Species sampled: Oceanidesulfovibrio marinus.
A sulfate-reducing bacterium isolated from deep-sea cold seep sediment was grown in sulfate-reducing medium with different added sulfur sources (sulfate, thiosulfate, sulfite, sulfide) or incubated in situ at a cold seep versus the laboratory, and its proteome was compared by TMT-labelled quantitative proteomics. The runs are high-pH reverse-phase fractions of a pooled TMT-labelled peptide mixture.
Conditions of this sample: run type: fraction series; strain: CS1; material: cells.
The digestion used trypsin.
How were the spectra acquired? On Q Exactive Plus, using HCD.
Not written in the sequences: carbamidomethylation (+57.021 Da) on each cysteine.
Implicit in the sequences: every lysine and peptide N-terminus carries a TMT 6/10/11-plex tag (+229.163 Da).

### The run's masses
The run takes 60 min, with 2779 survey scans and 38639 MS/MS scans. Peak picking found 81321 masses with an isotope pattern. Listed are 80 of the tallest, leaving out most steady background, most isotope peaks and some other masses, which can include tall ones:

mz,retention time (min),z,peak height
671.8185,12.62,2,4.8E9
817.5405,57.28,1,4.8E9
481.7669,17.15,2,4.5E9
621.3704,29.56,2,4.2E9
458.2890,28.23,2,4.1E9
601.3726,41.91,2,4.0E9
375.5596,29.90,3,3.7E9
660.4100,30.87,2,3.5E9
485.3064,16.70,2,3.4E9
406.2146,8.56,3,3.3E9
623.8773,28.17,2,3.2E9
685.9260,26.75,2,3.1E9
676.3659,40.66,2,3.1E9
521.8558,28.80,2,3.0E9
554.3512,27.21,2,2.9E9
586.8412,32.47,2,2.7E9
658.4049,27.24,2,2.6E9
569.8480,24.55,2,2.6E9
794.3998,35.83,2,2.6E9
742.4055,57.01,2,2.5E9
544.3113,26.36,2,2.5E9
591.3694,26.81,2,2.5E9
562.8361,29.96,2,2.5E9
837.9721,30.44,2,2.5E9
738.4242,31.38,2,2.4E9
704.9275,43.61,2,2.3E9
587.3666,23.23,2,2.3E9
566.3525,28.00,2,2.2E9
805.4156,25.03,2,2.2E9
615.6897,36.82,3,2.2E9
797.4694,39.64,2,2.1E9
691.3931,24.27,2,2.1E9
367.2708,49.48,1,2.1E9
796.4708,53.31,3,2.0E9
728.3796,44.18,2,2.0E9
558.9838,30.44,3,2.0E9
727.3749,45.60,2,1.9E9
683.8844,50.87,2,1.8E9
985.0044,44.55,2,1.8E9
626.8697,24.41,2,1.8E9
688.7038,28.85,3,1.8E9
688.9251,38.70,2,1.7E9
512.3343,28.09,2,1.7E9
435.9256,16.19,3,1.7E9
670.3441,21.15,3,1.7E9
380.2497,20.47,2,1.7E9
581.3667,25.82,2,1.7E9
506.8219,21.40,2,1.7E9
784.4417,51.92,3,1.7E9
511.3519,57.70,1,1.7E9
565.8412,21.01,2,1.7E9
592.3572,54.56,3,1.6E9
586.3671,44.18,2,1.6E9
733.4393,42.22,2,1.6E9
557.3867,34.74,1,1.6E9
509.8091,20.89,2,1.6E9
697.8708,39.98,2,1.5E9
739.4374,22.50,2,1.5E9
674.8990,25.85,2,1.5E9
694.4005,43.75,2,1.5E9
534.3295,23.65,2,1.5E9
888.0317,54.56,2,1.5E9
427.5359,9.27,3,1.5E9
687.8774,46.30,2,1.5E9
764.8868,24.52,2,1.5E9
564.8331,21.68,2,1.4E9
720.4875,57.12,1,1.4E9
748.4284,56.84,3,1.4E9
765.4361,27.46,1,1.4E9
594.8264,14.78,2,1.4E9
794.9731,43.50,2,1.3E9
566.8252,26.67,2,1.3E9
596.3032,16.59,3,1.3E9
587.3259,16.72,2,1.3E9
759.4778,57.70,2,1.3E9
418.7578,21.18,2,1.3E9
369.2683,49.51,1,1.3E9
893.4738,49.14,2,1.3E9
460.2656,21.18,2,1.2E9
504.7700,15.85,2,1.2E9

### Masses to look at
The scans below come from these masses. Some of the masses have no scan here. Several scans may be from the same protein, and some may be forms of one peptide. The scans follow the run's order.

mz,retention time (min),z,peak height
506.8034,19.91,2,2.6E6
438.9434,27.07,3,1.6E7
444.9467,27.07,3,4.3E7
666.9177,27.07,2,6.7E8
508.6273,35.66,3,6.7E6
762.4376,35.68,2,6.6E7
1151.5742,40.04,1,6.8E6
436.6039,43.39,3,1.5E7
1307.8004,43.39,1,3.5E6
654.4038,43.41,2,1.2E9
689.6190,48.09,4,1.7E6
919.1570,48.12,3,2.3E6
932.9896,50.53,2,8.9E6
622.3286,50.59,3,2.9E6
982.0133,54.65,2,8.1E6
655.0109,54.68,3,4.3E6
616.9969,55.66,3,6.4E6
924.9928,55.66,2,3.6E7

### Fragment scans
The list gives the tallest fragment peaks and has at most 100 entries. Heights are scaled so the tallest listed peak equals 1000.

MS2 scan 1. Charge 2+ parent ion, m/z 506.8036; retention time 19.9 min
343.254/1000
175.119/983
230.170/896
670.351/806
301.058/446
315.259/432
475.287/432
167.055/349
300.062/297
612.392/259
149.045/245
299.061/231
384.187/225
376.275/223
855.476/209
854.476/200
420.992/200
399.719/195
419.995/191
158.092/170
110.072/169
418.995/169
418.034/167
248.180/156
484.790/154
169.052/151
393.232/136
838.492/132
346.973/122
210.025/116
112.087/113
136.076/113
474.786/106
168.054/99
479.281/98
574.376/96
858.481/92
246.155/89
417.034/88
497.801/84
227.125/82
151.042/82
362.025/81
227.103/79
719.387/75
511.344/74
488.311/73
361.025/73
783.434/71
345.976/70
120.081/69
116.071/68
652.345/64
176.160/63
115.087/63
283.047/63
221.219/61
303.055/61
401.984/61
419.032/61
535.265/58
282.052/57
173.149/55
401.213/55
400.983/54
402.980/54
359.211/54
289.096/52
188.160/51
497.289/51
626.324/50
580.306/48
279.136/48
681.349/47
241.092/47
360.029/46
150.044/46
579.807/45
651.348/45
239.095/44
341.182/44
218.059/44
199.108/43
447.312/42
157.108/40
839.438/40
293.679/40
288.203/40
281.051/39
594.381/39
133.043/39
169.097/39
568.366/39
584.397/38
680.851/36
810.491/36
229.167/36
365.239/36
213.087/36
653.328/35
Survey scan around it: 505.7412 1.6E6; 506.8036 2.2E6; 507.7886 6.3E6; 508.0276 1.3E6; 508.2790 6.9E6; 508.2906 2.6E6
Fragment assignments: nothing assigned
Proposed peptides: none found

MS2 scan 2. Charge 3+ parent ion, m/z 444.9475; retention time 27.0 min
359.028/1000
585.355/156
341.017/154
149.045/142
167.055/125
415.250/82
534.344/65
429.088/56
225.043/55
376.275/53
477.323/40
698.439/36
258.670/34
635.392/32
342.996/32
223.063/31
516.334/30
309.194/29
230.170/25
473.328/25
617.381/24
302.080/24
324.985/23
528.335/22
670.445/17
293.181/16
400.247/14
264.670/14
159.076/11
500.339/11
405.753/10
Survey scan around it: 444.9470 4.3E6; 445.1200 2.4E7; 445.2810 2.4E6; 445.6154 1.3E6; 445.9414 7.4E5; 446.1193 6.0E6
Fragment assignments: cleaved tag (230.170), y3-18^2+ (258.670), y4-18^2+ (309.194), y1 (376.275), b2 (415.250), y2 (477.323), a3 (500.339), y3-18 (516.334), b3 (528.335), y3 (534.344), b4 (585.355), y4-18 (617.381), y4 (635.392), a5 (670.445), b5 (698.439)
Proposed peptides:
1) GQLGLTGTK [secure]

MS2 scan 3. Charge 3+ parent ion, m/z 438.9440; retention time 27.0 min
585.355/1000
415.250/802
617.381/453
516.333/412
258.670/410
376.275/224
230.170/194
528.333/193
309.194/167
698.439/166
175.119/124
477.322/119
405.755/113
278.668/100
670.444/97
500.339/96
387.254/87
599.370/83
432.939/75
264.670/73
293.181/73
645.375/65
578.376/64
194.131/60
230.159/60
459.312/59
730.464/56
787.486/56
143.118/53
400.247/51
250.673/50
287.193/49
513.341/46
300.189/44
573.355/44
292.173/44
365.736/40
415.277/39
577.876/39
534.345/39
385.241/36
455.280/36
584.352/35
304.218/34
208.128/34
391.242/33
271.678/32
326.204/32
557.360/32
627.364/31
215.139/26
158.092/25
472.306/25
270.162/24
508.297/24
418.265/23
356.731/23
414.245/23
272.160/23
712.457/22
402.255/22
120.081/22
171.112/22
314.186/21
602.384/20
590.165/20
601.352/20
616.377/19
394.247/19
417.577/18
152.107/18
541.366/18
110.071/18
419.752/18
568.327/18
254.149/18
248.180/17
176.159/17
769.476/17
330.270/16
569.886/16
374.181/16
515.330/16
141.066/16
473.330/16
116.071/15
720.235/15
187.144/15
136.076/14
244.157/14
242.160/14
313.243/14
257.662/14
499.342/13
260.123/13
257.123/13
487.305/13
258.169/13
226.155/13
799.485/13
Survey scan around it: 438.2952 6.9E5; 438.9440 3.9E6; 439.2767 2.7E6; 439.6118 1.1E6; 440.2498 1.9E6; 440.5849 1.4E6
Against scan 2, the neutral mass is about 18.01 Da lighter. Recurring here: that scan's b2, b3, b4, b5 and y1. Moved by the same mass: scan 2's y2 to 459.312, y3 to 516.333, y4 to 617.381.
Fragment assignments: internal GT[Dehydrated] (141.066), internal LG-28 (143.118), internal LG (171.112), internal LT-28 (187.144), internal LT (215.139), y2^2+ (230.159), cleaved tag (230.170), internal GLT-18 (254.149), y3^2+ (258.670), internal GLT (272.160), b1 (287.193), y4-18^2+ (300.189), y4^2+ (309.194), y5-18^2+ (356.731), y5^2+ (365.736), y1 (376.275), y6-18^2+ (385.241), a2 (387.254), y6^2+ (394.247), b2 (415.250), parent-18^3+ (432.939), y2 (459.312), a3 (500.339), y3 (516.333), b3 (528.333), a4 (557.360), b4-17 (568.327), b4 (585.355), y4-18 (599.370), y4 (617.381), a5 (670.444), b5 (698.439), y5-18 (712.457), y5 (730.464), y6-18 (769.476), y6 (787.486), b6 (799.485)
Proposed peptides:
1) GQLGLTGT[Dehydrated]K [favoured]
2) GQLGLT[Dehydrated]GTK [outside chance]

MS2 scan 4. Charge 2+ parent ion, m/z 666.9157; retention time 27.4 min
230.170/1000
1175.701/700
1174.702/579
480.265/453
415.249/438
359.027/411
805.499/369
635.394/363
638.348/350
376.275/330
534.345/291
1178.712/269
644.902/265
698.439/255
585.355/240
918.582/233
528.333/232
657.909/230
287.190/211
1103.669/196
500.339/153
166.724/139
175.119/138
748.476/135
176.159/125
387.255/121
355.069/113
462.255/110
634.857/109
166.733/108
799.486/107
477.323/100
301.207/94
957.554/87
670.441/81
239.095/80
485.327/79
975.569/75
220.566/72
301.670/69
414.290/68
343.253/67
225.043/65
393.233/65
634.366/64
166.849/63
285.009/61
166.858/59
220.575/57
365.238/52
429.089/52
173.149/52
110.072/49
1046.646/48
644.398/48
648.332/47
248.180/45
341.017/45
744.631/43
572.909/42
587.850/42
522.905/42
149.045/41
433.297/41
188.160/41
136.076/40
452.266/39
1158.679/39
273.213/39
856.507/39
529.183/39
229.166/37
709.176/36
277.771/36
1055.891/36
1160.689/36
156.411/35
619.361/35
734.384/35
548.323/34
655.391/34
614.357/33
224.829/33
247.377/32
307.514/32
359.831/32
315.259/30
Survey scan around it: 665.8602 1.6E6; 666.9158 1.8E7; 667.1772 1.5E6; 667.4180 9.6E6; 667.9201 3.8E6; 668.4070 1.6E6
The same neutral mass as scan 2, at another charge and at about the same time. The peaks in common include scan 2's b2, b3, b4, b5, y1, y2, y3 and y4.
Fragment assignments: cleaved tag (230.170), b1 (287.190), y1 (376.275), a2 (387.255), b2 (415.249), y2 (477.323), a3 (500.339), b3 (528.333), y3 (534.345), b4 (585.355), y4 (635.394), parent-18^2+ (657.909), a5 (670.441), b5 (698.439), y5 (748.476), b6 (799.486), y6 (805.499), b7 (856.507), y7 (918.582), b8 (957.554), y8 (1046.646)
Proposed peptides:
1) GQLGLTGTK [secure]

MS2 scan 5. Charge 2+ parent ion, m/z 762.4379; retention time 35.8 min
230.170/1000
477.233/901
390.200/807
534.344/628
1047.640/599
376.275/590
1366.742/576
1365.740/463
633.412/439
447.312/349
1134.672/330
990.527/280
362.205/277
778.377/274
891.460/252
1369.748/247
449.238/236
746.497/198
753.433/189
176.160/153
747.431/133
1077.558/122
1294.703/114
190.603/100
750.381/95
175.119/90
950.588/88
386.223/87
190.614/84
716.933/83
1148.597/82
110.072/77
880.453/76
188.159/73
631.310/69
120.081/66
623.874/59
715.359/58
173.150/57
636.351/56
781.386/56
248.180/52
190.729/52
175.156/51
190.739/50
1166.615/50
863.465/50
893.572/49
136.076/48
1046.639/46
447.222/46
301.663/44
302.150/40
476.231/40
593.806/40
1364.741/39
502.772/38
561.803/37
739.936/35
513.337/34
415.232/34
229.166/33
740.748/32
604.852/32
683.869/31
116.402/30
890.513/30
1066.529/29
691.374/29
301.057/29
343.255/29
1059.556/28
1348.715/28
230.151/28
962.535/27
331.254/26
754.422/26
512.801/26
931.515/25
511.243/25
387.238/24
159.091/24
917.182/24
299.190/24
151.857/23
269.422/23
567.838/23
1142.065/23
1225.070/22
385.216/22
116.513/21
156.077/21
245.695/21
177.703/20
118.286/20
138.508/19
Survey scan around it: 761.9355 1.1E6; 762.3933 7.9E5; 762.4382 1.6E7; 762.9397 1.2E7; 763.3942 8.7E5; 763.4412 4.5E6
Fragment assignments: immonium F (120.081), cleaved tag (230.170), internal PGF (302.150), a1 (362.205), y1 (376.275), b1 (390.200), internal PGFI (415.232), y2 (447.312), a2 (449.238), b2 (477.233), y3 (534.344), y9^2+ (567.838), b4 (631.310), y4 (633.412), y5 (746.497), a5 (750.381), parent-18^2+ (753.433), b5 (778.377), a6 (863.465), b6 (891.460), y6 (893.572), y7 (950.588), a7 (962.535), b7 (990.527), y8 (1047.640), b8-18 (1059.556), b8 (1077.558), y9 (1134.672), b9 (1148.597)
Proposed peptides:
1) CSPGFIVSAK [secure]

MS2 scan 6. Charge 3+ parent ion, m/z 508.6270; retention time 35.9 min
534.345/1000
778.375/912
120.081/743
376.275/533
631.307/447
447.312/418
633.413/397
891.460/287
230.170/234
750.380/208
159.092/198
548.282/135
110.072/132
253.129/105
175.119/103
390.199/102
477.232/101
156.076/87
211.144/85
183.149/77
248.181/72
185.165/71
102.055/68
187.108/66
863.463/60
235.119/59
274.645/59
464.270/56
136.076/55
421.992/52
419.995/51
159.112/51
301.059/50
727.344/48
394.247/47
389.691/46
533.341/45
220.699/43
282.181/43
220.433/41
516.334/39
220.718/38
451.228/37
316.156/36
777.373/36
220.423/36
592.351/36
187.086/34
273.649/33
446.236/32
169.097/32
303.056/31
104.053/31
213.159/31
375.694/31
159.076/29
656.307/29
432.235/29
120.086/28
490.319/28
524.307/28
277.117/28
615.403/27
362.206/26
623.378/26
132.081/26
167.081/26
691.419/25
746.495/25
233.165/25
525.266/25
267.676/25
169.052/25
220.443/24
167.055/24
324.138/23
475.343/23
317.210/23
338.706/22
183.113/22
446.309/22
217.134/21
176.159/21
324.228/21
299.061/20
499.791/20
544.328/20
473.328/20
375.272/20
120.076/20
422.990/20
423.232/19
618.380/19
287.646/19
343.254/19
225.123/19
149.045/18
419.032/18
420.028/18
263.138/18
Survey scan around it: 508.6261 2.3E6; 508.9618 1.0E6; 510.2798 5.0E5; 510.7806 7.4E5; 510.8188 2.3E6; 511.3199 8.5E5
Same neutral mass as scan 5, at another charge and at about the same time. Shared peaks include that scan's b4, b5, b6, y1, y2, y3, y4 and y5.
Fragment assignments: immonium F (120.081), internal SA (159.076), internal VS-28 (159.112), internal VS-18 (169.097), internal IV-28 (185.165), internal VS (187.108), internal IV (213.159), cleaved tag (230.170), y3^2+ (267.676), y4^2+ (317.210), a1 (362.206), y1 (376.275), b1 (390.199), y2 (447.312), b2 (477.232), y3-18 (516.334), y3 (534.345), y4-18 (615.403), b4 (631.307), y4 (633.413), y5 (746.495), a5 (750.380), b5 (778.375), a6 (863.463), b6 (891.460)
Proposed peptides:
1) CSPGFIVSAK [secure]

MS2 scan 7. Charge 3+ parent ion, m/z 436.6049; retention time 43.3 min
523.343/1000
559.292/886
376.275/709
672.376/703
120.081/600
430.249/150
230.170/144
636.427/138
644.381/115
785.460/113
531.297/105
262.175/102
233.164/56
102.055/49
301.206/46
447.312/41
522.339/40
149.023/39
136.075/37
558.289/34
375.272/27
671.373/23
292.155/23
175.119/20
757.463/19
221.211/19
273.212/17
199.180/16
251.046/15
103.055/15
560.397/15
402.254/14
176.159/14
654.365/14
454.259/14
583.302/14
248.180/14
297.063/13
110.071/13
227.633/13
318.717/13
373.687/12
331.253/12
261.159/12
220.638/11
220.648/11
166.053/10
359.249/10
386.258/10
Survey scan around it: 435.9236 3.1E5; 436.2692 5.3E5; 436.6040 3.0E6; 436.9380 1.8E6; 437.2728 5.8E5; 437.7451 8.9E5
Fragment assignments: immonium E (102.055), immonium F (120.081), cleaved tag (230.170), internal LF-28 (233.164), internal LF (261.159), y2^2+ (262.175), a1 (273.212), b1 (301.206), y3^2+ (318.717), y1-17 (359.249), y1 (376.275), a2 (402.254), b2 (430.249), y2 (523.343), a3 (531.297), b3 (559.292), y3 (636.427), a4 (644.381), b4-18 (654.365), b4 (672.376), a5 (757.463), b5 (785.460)
Proposed peptides:
1) AEELLFK [secure]

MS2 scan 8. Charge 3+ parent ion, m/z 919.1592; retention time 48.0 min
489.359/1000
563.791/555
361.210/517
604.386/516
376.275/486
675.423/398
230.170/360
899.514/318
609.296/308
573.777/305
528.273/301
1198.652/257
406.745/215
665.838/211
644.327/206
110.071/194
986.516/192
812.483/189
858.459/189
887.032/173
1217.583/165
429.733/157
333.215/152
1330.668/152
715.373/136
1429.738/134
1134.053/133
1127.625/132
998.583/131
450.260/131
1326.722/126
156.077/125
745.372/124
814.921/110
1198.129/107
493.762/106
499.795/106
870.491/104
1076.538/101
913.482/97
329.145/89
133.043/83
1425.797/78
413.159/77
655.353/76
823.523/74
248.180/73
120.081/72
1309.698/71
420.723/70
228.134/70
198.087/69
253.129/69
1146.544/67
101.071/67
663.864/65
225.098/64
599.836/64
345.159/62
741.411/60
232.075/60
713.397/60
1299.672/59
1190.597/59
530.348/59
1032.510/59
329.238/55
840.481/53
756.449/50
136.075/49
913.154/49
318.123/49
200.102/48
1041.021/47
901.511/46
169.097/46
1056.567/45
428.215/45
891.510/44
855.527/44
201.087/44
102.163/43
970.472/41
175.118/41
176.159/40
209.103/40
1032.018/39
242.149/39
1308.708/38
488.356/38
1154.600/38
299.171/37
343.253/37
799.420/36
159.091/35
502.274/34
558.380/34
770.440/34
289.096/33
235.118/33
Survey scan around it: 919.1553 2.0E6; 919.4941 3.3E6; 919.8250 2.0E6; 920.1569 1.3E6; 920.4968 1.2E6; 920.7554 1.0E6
Fragment assignments: immonium Q (101.071), immonium H (110.071), immonium C(cam) (133.043), internal PA (169.097), internal QA (200.102), internal AE (201.087), internal HA (209.103), internal SH (225.098), internal VQ (228.134), cleaved tag (230.170), internal CA (232.075), internal LQ (242.149), internal QC (289.096), internal VQA (299.171), internal QAE (329.145), a1 (333.215), internal CAL (345.159), b1 (361.210), y1 (376.275), y5^2+ (406.745), internal VQAE (428.215), y6^2+ (450.260), y2 (489.359), y7^2+ (499.795), y9^2+ (599.836), y3 (604.386), b4 (644.327), y10-17^2+ (655.353), y10^2+ (663.864), y4 (675.423), y11^2+ (713.397), b5 (745.372), y5 (812.483), b6 (858.459), y6 (899.514), parent-18^3+ (913.154), parent-17^3+ (913.482), b7 (986.516), y7 (998.583), b17-18^2+ (1032.018), b17-17^2+ (1032.510), b17^2+ (1041.021), y17^2+ (1056.567), b18^2+ (1076.538), y8 (1127.625), b19^2+ (1134.053), b8 (1146.544), b20^2+ (1190.597), y20^2+ (1198.129), y9 (1198.652), b9 (1217.583), y10-18 (1308.708), y10-17 (1309.698), y10 (1326.722), b10 (1330.668), y11 (1425.797), b11 (1429.738)
Proposed peptides:
1) MPADTLQCALVQAEVSHAN[Deamidated]IK [secure]

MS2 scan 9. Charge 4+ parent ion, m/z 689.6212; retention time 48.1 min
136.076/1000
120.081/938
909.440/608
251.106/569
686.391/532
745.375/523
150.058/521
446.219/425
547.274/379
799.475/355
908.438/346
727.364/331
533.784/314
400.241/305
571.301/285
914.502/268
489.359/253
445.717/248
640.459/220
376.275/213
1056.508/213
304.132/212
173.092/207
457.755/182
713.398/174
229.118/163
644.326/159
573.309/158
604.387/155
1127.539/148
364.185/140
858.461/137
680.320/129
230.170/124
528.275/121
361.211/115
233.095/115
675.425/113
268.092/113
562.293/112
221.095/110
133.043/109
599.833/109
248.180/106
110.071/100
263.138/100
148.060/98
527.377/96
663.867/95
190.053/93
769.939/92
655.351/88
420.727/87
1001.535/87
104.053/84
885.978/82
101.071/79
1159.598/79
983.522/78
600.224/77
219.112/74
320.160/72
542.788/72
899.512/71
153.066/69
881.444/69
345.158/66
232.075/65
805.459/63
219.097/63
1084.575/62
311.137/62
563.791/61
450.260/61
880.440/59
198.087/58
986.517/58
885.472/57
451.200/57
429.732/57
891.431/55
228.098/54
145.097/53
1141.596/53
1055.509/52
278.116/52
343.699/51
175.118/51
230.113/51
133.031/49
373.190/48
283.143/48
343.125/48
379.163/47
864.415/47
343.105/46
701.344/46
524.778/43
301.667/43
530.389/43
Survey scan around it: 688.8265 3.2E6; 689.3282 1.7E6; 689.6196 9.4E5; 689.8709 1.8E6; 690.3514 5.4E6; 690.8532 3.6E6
Same neutral mass as scan 8, in a different charge state and at about the same time. Shared peaks include scan 8's y2, y3, y4, y6, y6^2+, y9^2+, y10^2+ and y11^2+.
Fragment assignments: immonium Q (101.071), immonium M (104.053), immonium H (110.071), immonium C(cam) (133.043), cleaved tag (230.170), b1 (361.211), y1 (376.275), y6^2+ (450.260), y2 (489.359), y9^2+ (599.833), y3 (604.387), b4 (644.326), y10-17^2+ (655.351), y10^2+ (663.867), y4 (675.425), y11^2+ (713.398), b5-18 (727.364), b5 (745.375), y12^2+ (769.939), y13^2+ (805.459), b6 (858.461), y14^2+ (885.472), y14^2+ isotope (885.978), y6 (899.512), b7 (986.517)
Proposed peptides:
1) MPADTLQCALVQAEVSHAN[Deamidated]IK [secure]

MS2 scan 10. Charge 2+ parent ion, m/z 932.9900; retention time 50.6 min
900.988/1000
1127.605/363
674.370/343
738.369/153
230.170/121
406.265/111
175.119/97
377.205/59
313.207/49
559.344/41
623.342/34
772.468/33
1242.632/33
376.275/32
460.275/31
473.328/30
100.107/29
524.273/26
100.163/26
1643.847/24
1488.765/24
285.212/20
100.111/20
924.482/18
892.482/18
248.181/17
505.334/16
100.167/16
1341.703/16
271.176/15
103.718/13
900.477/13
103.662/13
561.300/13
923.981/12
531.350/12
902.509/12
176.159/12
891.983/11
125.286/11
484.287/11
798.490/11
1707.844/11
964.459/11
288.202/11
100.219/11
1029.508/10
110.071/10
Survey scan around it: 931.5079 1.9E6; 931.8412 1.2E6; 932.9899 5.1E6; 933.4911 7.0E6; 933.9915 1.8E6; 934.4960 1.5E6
Fragment assignments: y1 (175.119), cleaved tag (230.170), y2-17 (271.176), y2 (288.202), b1 (377.205), b2-64 (460.275), y4-17 (484.287), b2 (524.273), b3-64 (559.344), b3 (623.342), b4-64 (674.370), b4 (738.369), y7 (772.468), parent-64^2+ (900.988), parent-18^2+ (923.981), parent-18^2+ isotope (924.482), b6 (964.459), b7-64 (1029.508), y10 (1127.605), y11 (1242.632), y12 (1341.703), y13 (1488.765)
Proposed peptides:
1) M[Oxidation]FVDPEESLANVLR [secure]

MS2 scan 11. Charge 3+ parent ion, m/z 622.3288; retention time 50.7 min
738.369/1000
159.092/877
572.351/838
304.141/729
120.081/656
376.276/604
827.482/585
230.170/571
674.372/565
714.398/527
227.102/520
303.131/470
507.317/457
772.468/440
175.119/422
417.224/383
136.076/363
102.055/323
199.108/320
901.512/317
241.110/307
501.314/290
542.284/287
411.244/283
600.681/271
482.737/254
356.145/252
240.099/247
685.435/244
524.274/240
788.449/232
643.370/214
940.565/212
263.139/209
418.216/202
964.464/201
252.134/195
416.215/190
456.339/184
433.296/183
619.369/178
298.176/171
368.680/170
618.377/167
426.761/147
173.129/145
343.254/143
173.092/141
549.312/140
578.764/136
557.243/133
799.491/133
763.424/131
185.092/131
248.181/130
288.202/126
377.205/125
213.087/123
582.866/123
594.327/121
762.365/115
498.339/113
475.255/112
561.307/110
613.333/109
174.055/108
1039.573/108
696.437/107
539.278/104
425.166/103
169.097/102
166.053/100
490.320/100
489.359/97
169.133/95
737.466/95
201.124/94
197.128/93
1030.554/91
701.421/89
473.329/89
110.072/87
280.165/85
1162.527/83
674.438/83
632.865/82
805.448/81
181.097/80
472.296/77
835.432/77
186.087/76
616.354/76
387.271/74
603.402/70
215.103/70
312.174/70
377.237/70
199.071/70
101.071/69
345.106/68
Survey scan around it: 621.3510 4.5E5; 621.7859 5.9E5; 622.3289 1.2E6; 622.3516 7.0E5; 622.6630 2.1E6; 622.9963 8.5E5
Same neutral mass as scan 10, at another charge and at about the same time. Recurring here: scan 10's b1, b2, b4, b6, y1, y2 and y7.
Fragment assignments: immonium E (102.055), immonium F (120.081), y1 (175.119), cleaved tag (230.170), y2 (288.202), internal PEE (356.145), b1 (377.205), y3 (387.271), y4 (501.314), b2 (524.274), y5 (572.351), b4-64 (674.372), y6 (685.435), b4 (738.369), y7 (772.468), y8 (901.512), b6 (964.464), y9 (1030.554), b8-18 (1162.527)
Proposed peptides:
1) M[Oxidation]FVDPEESLANVLR [secure]

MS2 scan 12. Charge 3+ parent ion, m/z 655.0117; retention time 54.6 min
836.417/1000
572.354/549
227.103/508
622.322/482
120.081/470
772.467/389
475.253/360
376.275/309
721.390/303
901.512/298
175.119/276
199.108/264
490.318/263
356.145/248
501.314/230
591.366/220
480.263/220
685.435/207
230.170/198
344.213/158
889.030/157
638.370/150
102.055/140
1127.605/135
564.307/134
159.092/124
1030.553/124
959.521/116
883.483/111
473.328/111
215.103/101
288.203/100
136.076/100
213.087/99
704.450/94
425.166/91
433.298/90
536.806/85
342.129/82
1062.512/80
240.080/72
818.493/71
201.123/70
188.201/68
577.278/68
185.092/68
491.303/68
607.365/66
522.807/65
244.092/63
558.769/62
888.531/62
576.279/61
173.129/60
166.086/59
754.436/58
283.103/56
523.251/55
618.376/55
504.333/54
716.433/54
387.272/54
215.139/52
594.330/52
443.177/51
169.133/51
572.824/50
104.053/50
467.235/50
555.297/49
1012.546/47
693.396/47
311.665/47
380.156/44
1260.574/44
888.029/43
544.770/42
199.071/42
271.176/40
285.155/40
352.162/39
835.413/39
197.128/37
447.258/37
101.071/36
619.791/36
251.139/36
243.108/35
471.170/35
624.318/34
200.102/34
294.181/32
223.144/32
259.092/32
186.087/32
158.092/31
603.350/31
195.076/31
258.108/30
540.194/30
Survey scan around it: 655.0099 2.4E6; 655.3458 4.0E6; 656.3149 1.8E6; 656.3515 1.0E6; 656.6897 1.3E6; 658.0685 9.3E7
Against scan 10, the neutral mass is about 98.05 Da heavier. Recurring here: that scan's y1, y2, y7 and y10. Moved by the same mass: scan 10's b1 to 475.253 (b2 here), b2 to 622.322 (b3 here), b3 to 721.390 (b4 here), b4 to 836.417 (b5 here), b6 to 1062.512 (b7 here).
Fragment assignments: immonium E (102.055), immonium M (104.053), immonium F (120.081), y1-17 (158.092), internal SL-28 (173.129), y1 (175.119), internal DP-28 (185.092), internal AN (186.087), internal PE-28 (199.108), internal SL (201.123), internal DP (213.087), internal VD (215.103), internal PE (227.103), cleaved tag (230.170), internal EE (259.092), y2-17 (271.176), internal ANV (285.155), y2 (288.203), internal DPE (342.129), b1 (344.213), internal PEE (356.145), y3 (387.272), internal PEES (443.177), a2 (447.258), internal DPEE (471.170), b2 (475.253), y4 (501.314), y10-18^2+ (555.297), y10^2+ (564.307), y5 (572.354), a3 (594.330), b3 (622.322), y6 (685.435), a4 (693.396), b4 (721.390), y7 (772.467), b5 (836.417), y8 (901.512), y9-18 (1012.546), y9 (1030.553), b7 (1062.512), y10 (1127.605), b9-18 (1260.574)
Proposed peptides:
1) NMFVDPEESLANVLR [secure]

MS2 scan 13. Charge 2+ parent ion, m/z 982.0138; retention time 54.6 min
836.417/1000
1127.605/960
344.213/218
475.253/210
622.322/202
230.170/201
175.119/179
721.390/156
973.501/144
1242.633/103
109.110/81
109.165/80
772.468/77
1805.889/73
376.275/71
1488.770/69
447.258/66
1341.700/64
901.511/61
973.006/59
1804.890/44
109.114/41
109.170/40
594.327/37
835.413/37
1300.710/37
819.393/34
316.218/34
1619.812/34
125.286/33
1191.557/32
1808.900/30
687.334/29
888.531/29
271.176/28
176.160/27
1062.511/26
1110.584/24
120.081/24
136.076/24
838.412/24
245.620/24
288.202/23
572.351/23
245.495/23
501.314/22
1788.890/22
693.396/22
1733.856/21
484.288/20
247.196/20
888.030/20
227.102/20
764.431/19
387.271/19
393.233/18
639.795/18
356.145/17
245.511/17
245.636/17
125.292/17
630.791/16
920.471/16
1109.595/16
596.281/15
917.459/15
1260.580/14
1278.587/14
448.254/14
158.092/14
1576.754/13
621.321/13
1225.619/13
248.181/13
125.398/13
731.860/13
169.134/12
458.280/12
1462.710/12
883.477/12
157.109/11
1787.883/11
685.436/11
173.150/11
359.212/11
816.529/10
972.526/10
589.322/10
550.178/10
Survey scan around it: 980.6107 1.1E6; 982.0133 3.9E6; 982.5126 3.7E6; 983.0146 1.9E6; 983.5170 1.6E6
Same neutral mass as scan 12, at another charge and at about the same time. The peaks in common include scan 12's y2, y3, y4, y5, y6, y7, y8 and y10.
Fragment assignments: immonium F (120.081), y1-18 (157.109), y1-17 (158.092), y1 (175.119), internal PE (227.102), cleaved tag (230.170), y2-17 (271.176), y2 (288.202), a1 (316.218), b1 (344.213), internal PEE (356.145), y3 (387.271), a2 (447.258), b2 (475.253), y4-17 (484.288), y4 (501.314), y5 (572.351), a3 (594.327), b3 (622.322), y6 (685.436), a4 (693.396), b4 (721.390), y7 (772.468), b5-17 (819.393), b5 (836.417), y8 (901.511), parent-18^2+ (973.006), parent-17^2+ (973.501), b7 (1062.511), y10-18 (1109.595), y10-17 (1110.584), y10 (1127.605), b8 (1191.557), y11 (1242.633), b9-18 (1260.580), b9 (1278.587), y12 (1341.700), b11 (1462.710), y13 (1488.770), b12 (1576.754), y14 (1619.812), b14 (1788.890)
Proposed peptides:
1) NMFVDPEESLANVLR [secure]

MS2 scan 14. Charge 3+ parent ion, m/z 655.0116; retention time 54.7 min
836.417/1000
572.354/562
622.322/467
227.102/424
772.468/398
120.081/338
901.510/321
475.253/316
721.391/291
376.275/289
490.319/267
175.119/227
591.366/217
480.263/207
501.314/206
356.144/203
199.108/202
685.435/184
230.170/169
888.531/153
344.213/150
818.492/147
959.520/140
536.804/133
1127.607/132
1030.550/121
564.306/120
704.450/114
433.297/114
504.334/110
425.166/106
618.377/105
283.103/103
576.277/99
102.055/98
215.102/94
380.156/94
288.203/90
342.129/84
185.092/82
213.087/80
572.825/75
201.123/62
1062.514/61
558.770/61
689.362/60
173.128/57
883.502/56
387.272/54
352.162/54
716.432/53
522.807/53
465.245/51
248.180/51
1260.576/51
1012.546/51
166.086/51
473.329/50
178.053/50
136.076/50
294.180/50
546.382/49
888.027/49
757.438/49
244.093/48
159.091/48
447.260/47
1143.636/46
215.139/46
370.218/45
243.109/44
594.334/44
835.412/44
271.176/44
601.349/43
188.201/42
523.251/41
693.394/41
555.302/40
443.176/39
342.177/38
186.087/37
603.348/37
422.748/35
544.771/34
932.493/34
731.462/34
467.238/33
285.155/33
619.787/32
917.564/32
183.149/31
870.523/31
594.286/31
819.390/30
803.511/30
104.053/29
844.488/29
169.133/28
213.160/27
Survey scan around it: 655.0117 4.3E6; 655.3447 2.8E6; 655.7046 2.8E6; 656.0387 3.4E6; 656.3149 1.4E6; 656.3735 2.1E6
Same neutral mass as scan 13, at another charge and at about the same time. The peaks in common include scan 13's y2, y3, y4, y5, y6, y7, y8 and y10.
Fragment assignments: immonium E (102.055), immonium M (104.053), immonium F (120.081), internal SL-28 (173.128), y1 (175.119), internal DP-28 (185.092), internal AN (186.087), internal PE-28 (199.108), internal SL (201.123), internal DP (213.087), internal VL (213.160), internal VD (215.102), internal PE (227.102), cleaved tag (230.170), y2-17 (271.176), internal ANV (285.155), y2 (288.203), internal DPE (342.129), b1 (344.213), internal PEE (356.144), y3 (387.272), internal PEES (443.176), a2 (447.260), b2 (475.253), y4 (501.314), y10-18^2+ (555.302), y10^2+ (564.306), y5 (572.354), b3 (622.322), y6 (685.435), a4 (693.394), b4 (721.391), y7 (772.468), b5-17 (819.390), b5 (836.417), y8-18 (883.502), y8 (901.510), y9-18 (1012.546), y9 (1030.550), b7 (1062.514), y10 (1127.607), b9-18 (1260.576)
Proposed peptides:
1) NMFVDPEESLANVLR [secure]

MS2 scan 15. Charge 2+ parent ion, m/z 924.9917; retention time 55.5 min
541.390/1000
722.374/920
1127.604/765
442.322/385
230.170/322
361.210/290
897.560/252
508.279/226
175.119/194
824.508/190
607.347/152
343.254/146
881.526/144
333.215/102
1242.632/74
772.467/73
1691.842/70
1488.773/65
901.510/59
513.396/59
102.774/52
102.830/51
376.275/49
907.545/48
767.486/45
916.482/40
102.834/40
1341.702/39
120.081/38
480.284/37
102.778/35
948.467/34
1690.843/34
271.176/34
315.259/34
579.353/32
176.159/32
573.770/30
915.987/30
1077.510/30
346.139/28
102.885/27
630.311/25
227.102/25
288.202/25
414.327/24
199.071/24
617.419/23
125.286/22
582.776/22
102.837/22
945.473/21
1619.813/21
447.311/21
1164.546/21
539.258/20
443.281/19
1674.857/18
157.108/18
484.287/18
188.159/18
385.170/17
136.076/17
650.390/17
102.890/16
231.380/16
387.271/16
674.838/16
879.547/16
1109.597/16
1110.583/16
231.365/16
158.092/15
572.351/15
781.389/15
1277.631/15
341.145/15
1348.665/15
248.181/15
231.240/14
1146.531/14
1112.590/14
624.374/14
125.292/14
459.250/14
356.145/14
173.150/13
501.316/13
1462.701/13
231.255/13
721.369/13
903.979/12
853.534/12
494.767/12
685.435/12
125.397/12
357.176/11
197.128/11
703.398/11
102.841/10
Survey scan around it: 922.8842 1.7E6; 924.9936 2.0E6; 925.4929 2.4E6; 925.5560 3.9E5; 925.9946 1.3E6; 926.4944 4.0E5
Relative to scan 11, this peptide measures about 16.00 Da lighter. The peaks in common include scan 11's y1, y2, y3, y4, y5, y6, y7 and y8. Moved by the same mass: scan 11's b1 to 361.210, b2 to 508.279, b4 to 722.374, b6 to 948.467.
Fragment assignments: immonium F (120.081), y1-18 (157.108), y1-17 (158.092), y1 (175.119), internal PE (227.102), cleaved tag (230.170), y2-17 (271.176), y2 (288.202), a1 (333.215), internal PEE (356.145), b1 (361.210), y3 (387.271), a2 (480.284), y4-17 (484.287), y4 (501.316), b2 (508.279), y5 (572.351), a3 (579.353), b3 (607.347), y6 (685.435), b4 (722.374), y7 (772.467), y8 (901.510), parent-18^2+ (915.987), parent-17^2+ (916.482), b6 (948.467), b7 (1077.510), y10-18 (1109.597), y10-17 (1110.583), y10 (1127.604), b8-18 (1146.531), b8 (1164.546), y11 (1242.632), b9 (1277.631), y12 (1341.702), b10 (1348.665), b11 (1462.701), y13 (1488.773), b13 (1674.857)
Proposed peptides:
1) MFVDPEESLANVLR [secure]

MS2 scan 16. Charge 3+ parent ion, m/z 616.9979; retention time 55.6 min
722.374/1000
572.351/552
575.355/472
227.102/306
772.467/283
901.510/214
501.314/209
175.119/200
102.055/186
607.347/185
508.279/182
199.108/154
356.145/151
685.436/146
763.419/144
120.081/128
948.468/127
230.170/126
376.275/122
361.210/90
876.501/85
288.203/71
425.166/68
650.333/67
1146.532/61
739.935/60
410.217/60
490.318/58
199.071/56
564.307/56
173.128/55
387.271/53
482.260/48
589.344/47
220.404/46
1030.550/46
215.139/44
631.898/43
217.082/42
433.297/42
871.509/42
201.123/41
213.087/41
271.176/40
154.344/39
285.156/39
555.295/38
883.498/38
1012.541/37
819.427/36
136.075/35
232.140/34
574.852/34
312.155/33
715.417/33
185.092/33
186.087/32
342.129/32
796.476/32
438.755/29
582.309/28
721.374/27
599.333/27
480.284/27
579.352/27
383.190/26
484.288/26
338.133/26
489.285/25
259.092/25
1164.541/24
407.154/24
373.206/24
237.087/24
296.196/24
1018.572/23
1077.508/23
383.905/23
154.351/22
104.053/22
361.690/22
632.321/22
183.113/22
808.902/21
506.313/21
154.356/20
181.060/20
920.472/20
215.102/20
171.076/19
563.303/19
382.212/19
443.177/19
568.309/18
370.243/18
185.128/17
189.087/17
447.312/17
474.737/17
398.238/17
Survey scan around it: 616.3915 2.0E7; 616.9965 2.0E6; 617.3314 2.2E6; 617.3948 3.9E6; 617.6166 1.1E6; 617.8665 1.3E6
The same neutral mass as scan 15, at another charge and at about the same time. Shared peaks include that scan's y1, y2, y3, y4, y5, y6, y7 and y8.
Fragment assignments: immonium E (102.055), immonium M (104.053), immonium F (120.081), internal SL-28 (173.128), y1 (175.119), internal SL-18 (183.113), internal DP-28 (185.092), internal LA (185.128), internal AN (186.087), internal ES-28 (189.087), internal ES-18 (199.071), internal PE-28 (199.108), internal SL (201.123), internal DP (213.087), internal VD (215.102), internal ES (217.082), internal PE (227.102), cleaved tag (230.170), internal EE (259.092), y2-17 (271.176), internal ANV (285.156), y2 (288.203), internal VDP (312.155), internal PEE-18 (338.133), internal DPE (342.129), internal PEE (356.145), b1 (361.210), y3-17 (370.243), y3 (387.271), internal LANV (398.238), internal PEES (443.177), a2 (480.284), y4-17 (484.288), y4 (501.314), b2 (508.279), y10-18^2+ (555.295), y10^2+ (564.307), y5 (572.351), a3 (579.352), b3 (607.347), y6 (685.436), b4 (722.374), y7 (772.467), b5 (819.427), y8-18 (883.498), y8 (901.510), a6 (920.472), b6 (948.468), y9-18 (1012.541), y9 (1030.550), b7 (1077.508), b8-18 (1146.532), b8 (1164.541)
Proposed peptides:
1) MFVDPEESLANVLR [secure]

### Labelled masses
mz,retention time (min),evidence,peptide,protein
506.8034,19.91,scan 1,not assigned,-
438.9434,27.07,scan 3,GQLGLTGT[Dehydrated]K (uncertain),"2Fe-2S iron-sulfur cluster binding domain-containing protein (A0ABX6NH41), if the peptide is right"
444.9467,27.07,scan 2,GQLGLTGTK,2Fe-2S iron-sulfur cluster binding domain-containing protein (A0ABX6NH41)
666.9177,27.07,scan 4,GQLGLTGTK,2Fe-2S iron-sulfur cluster binding domain-containing protein (A0ABX6NH41)
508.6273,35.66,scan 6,CSPGFIVSAK,2Fe-2S iron-sulfur cluster binding domain-containing protein (A0ABX6NH41)
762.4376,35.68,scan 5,CSPGFIVSAK,2Fe-2S iron-sulfur cluster binding domain-containing protein (A0ABX6NH41)
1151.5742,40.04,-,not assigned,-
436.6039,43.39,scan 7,AEELLFK,2Fe-2S iron-sulfur cluster binding domain-containing protein (A0ABX6NH41)
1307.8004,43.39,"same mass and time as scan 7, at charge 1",AEELLFK,2Fe-2S iron-sulfur cluster binding domain-containing protein (A0ABX6NH41)
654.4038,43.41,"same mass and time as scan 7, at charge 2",AEELLFK,2Fe-2S iron-sulfur cluster binding domain-containing protein (A0ABX6NH41)
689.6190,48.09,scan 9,MPADTLQCALVQAEVSHAN[Deamidated]IK,2Fe-2S iron-sulfur cluster binding domain-containing protein (A0ABX6NH41)
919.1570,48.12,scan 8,MPADTLQCALVQAEVSHAN[Deamidated]IK,2Fe-2S iron-sulfur cluster binding domain-containing protein (A0ABX6NH41)
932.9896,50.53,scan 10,M[Oxidation]FVDPEESLANVLR,2Fe-2S iron-sulfur cluster binding domain-containing protein (A0ABX6NH41)
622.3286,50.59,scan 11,M[Oxidation]FVDPEESLANVLR,2Fe-2S iron-sulfur cluster binding domain-containing protein (A0ABX6NH41)
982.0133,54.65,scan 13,NMFVDPEESLANVLR,2Fe-2S iron-sulfur cluster binding domain-containing protein (A0ABX6NH41)
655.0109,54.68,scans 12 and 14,NMFVDPEESLANVLR,2Fe-2S iron-sulfur cluster binding domain-containing protein (A0ABX6NH41)
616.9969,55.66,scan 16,MFVDPEESLANVLR,2Fe-2S iron-sulfur cluster binding domain-containing protein (A0ABX6NH41)
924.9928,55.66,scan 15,MFVDPEESLANVLR,2Fe-2S iron-sulfur cluster binding domain-containing protein (A0ABX6NH41)

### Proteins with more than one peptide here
- Scans 2, 4, 5, 6, 7, 8, 9, 10, 11, 12, 13, 14, 15 and 16: 6 peptides of 2Fe-2S iron-sulfur cluster binding domain-containing protein (E8L03_11880, A0ABX6NH41). These scans cover residues 14-37, 103-112, 162-168 and 203-223 of its 907 residues. Scan 3 may belong here too.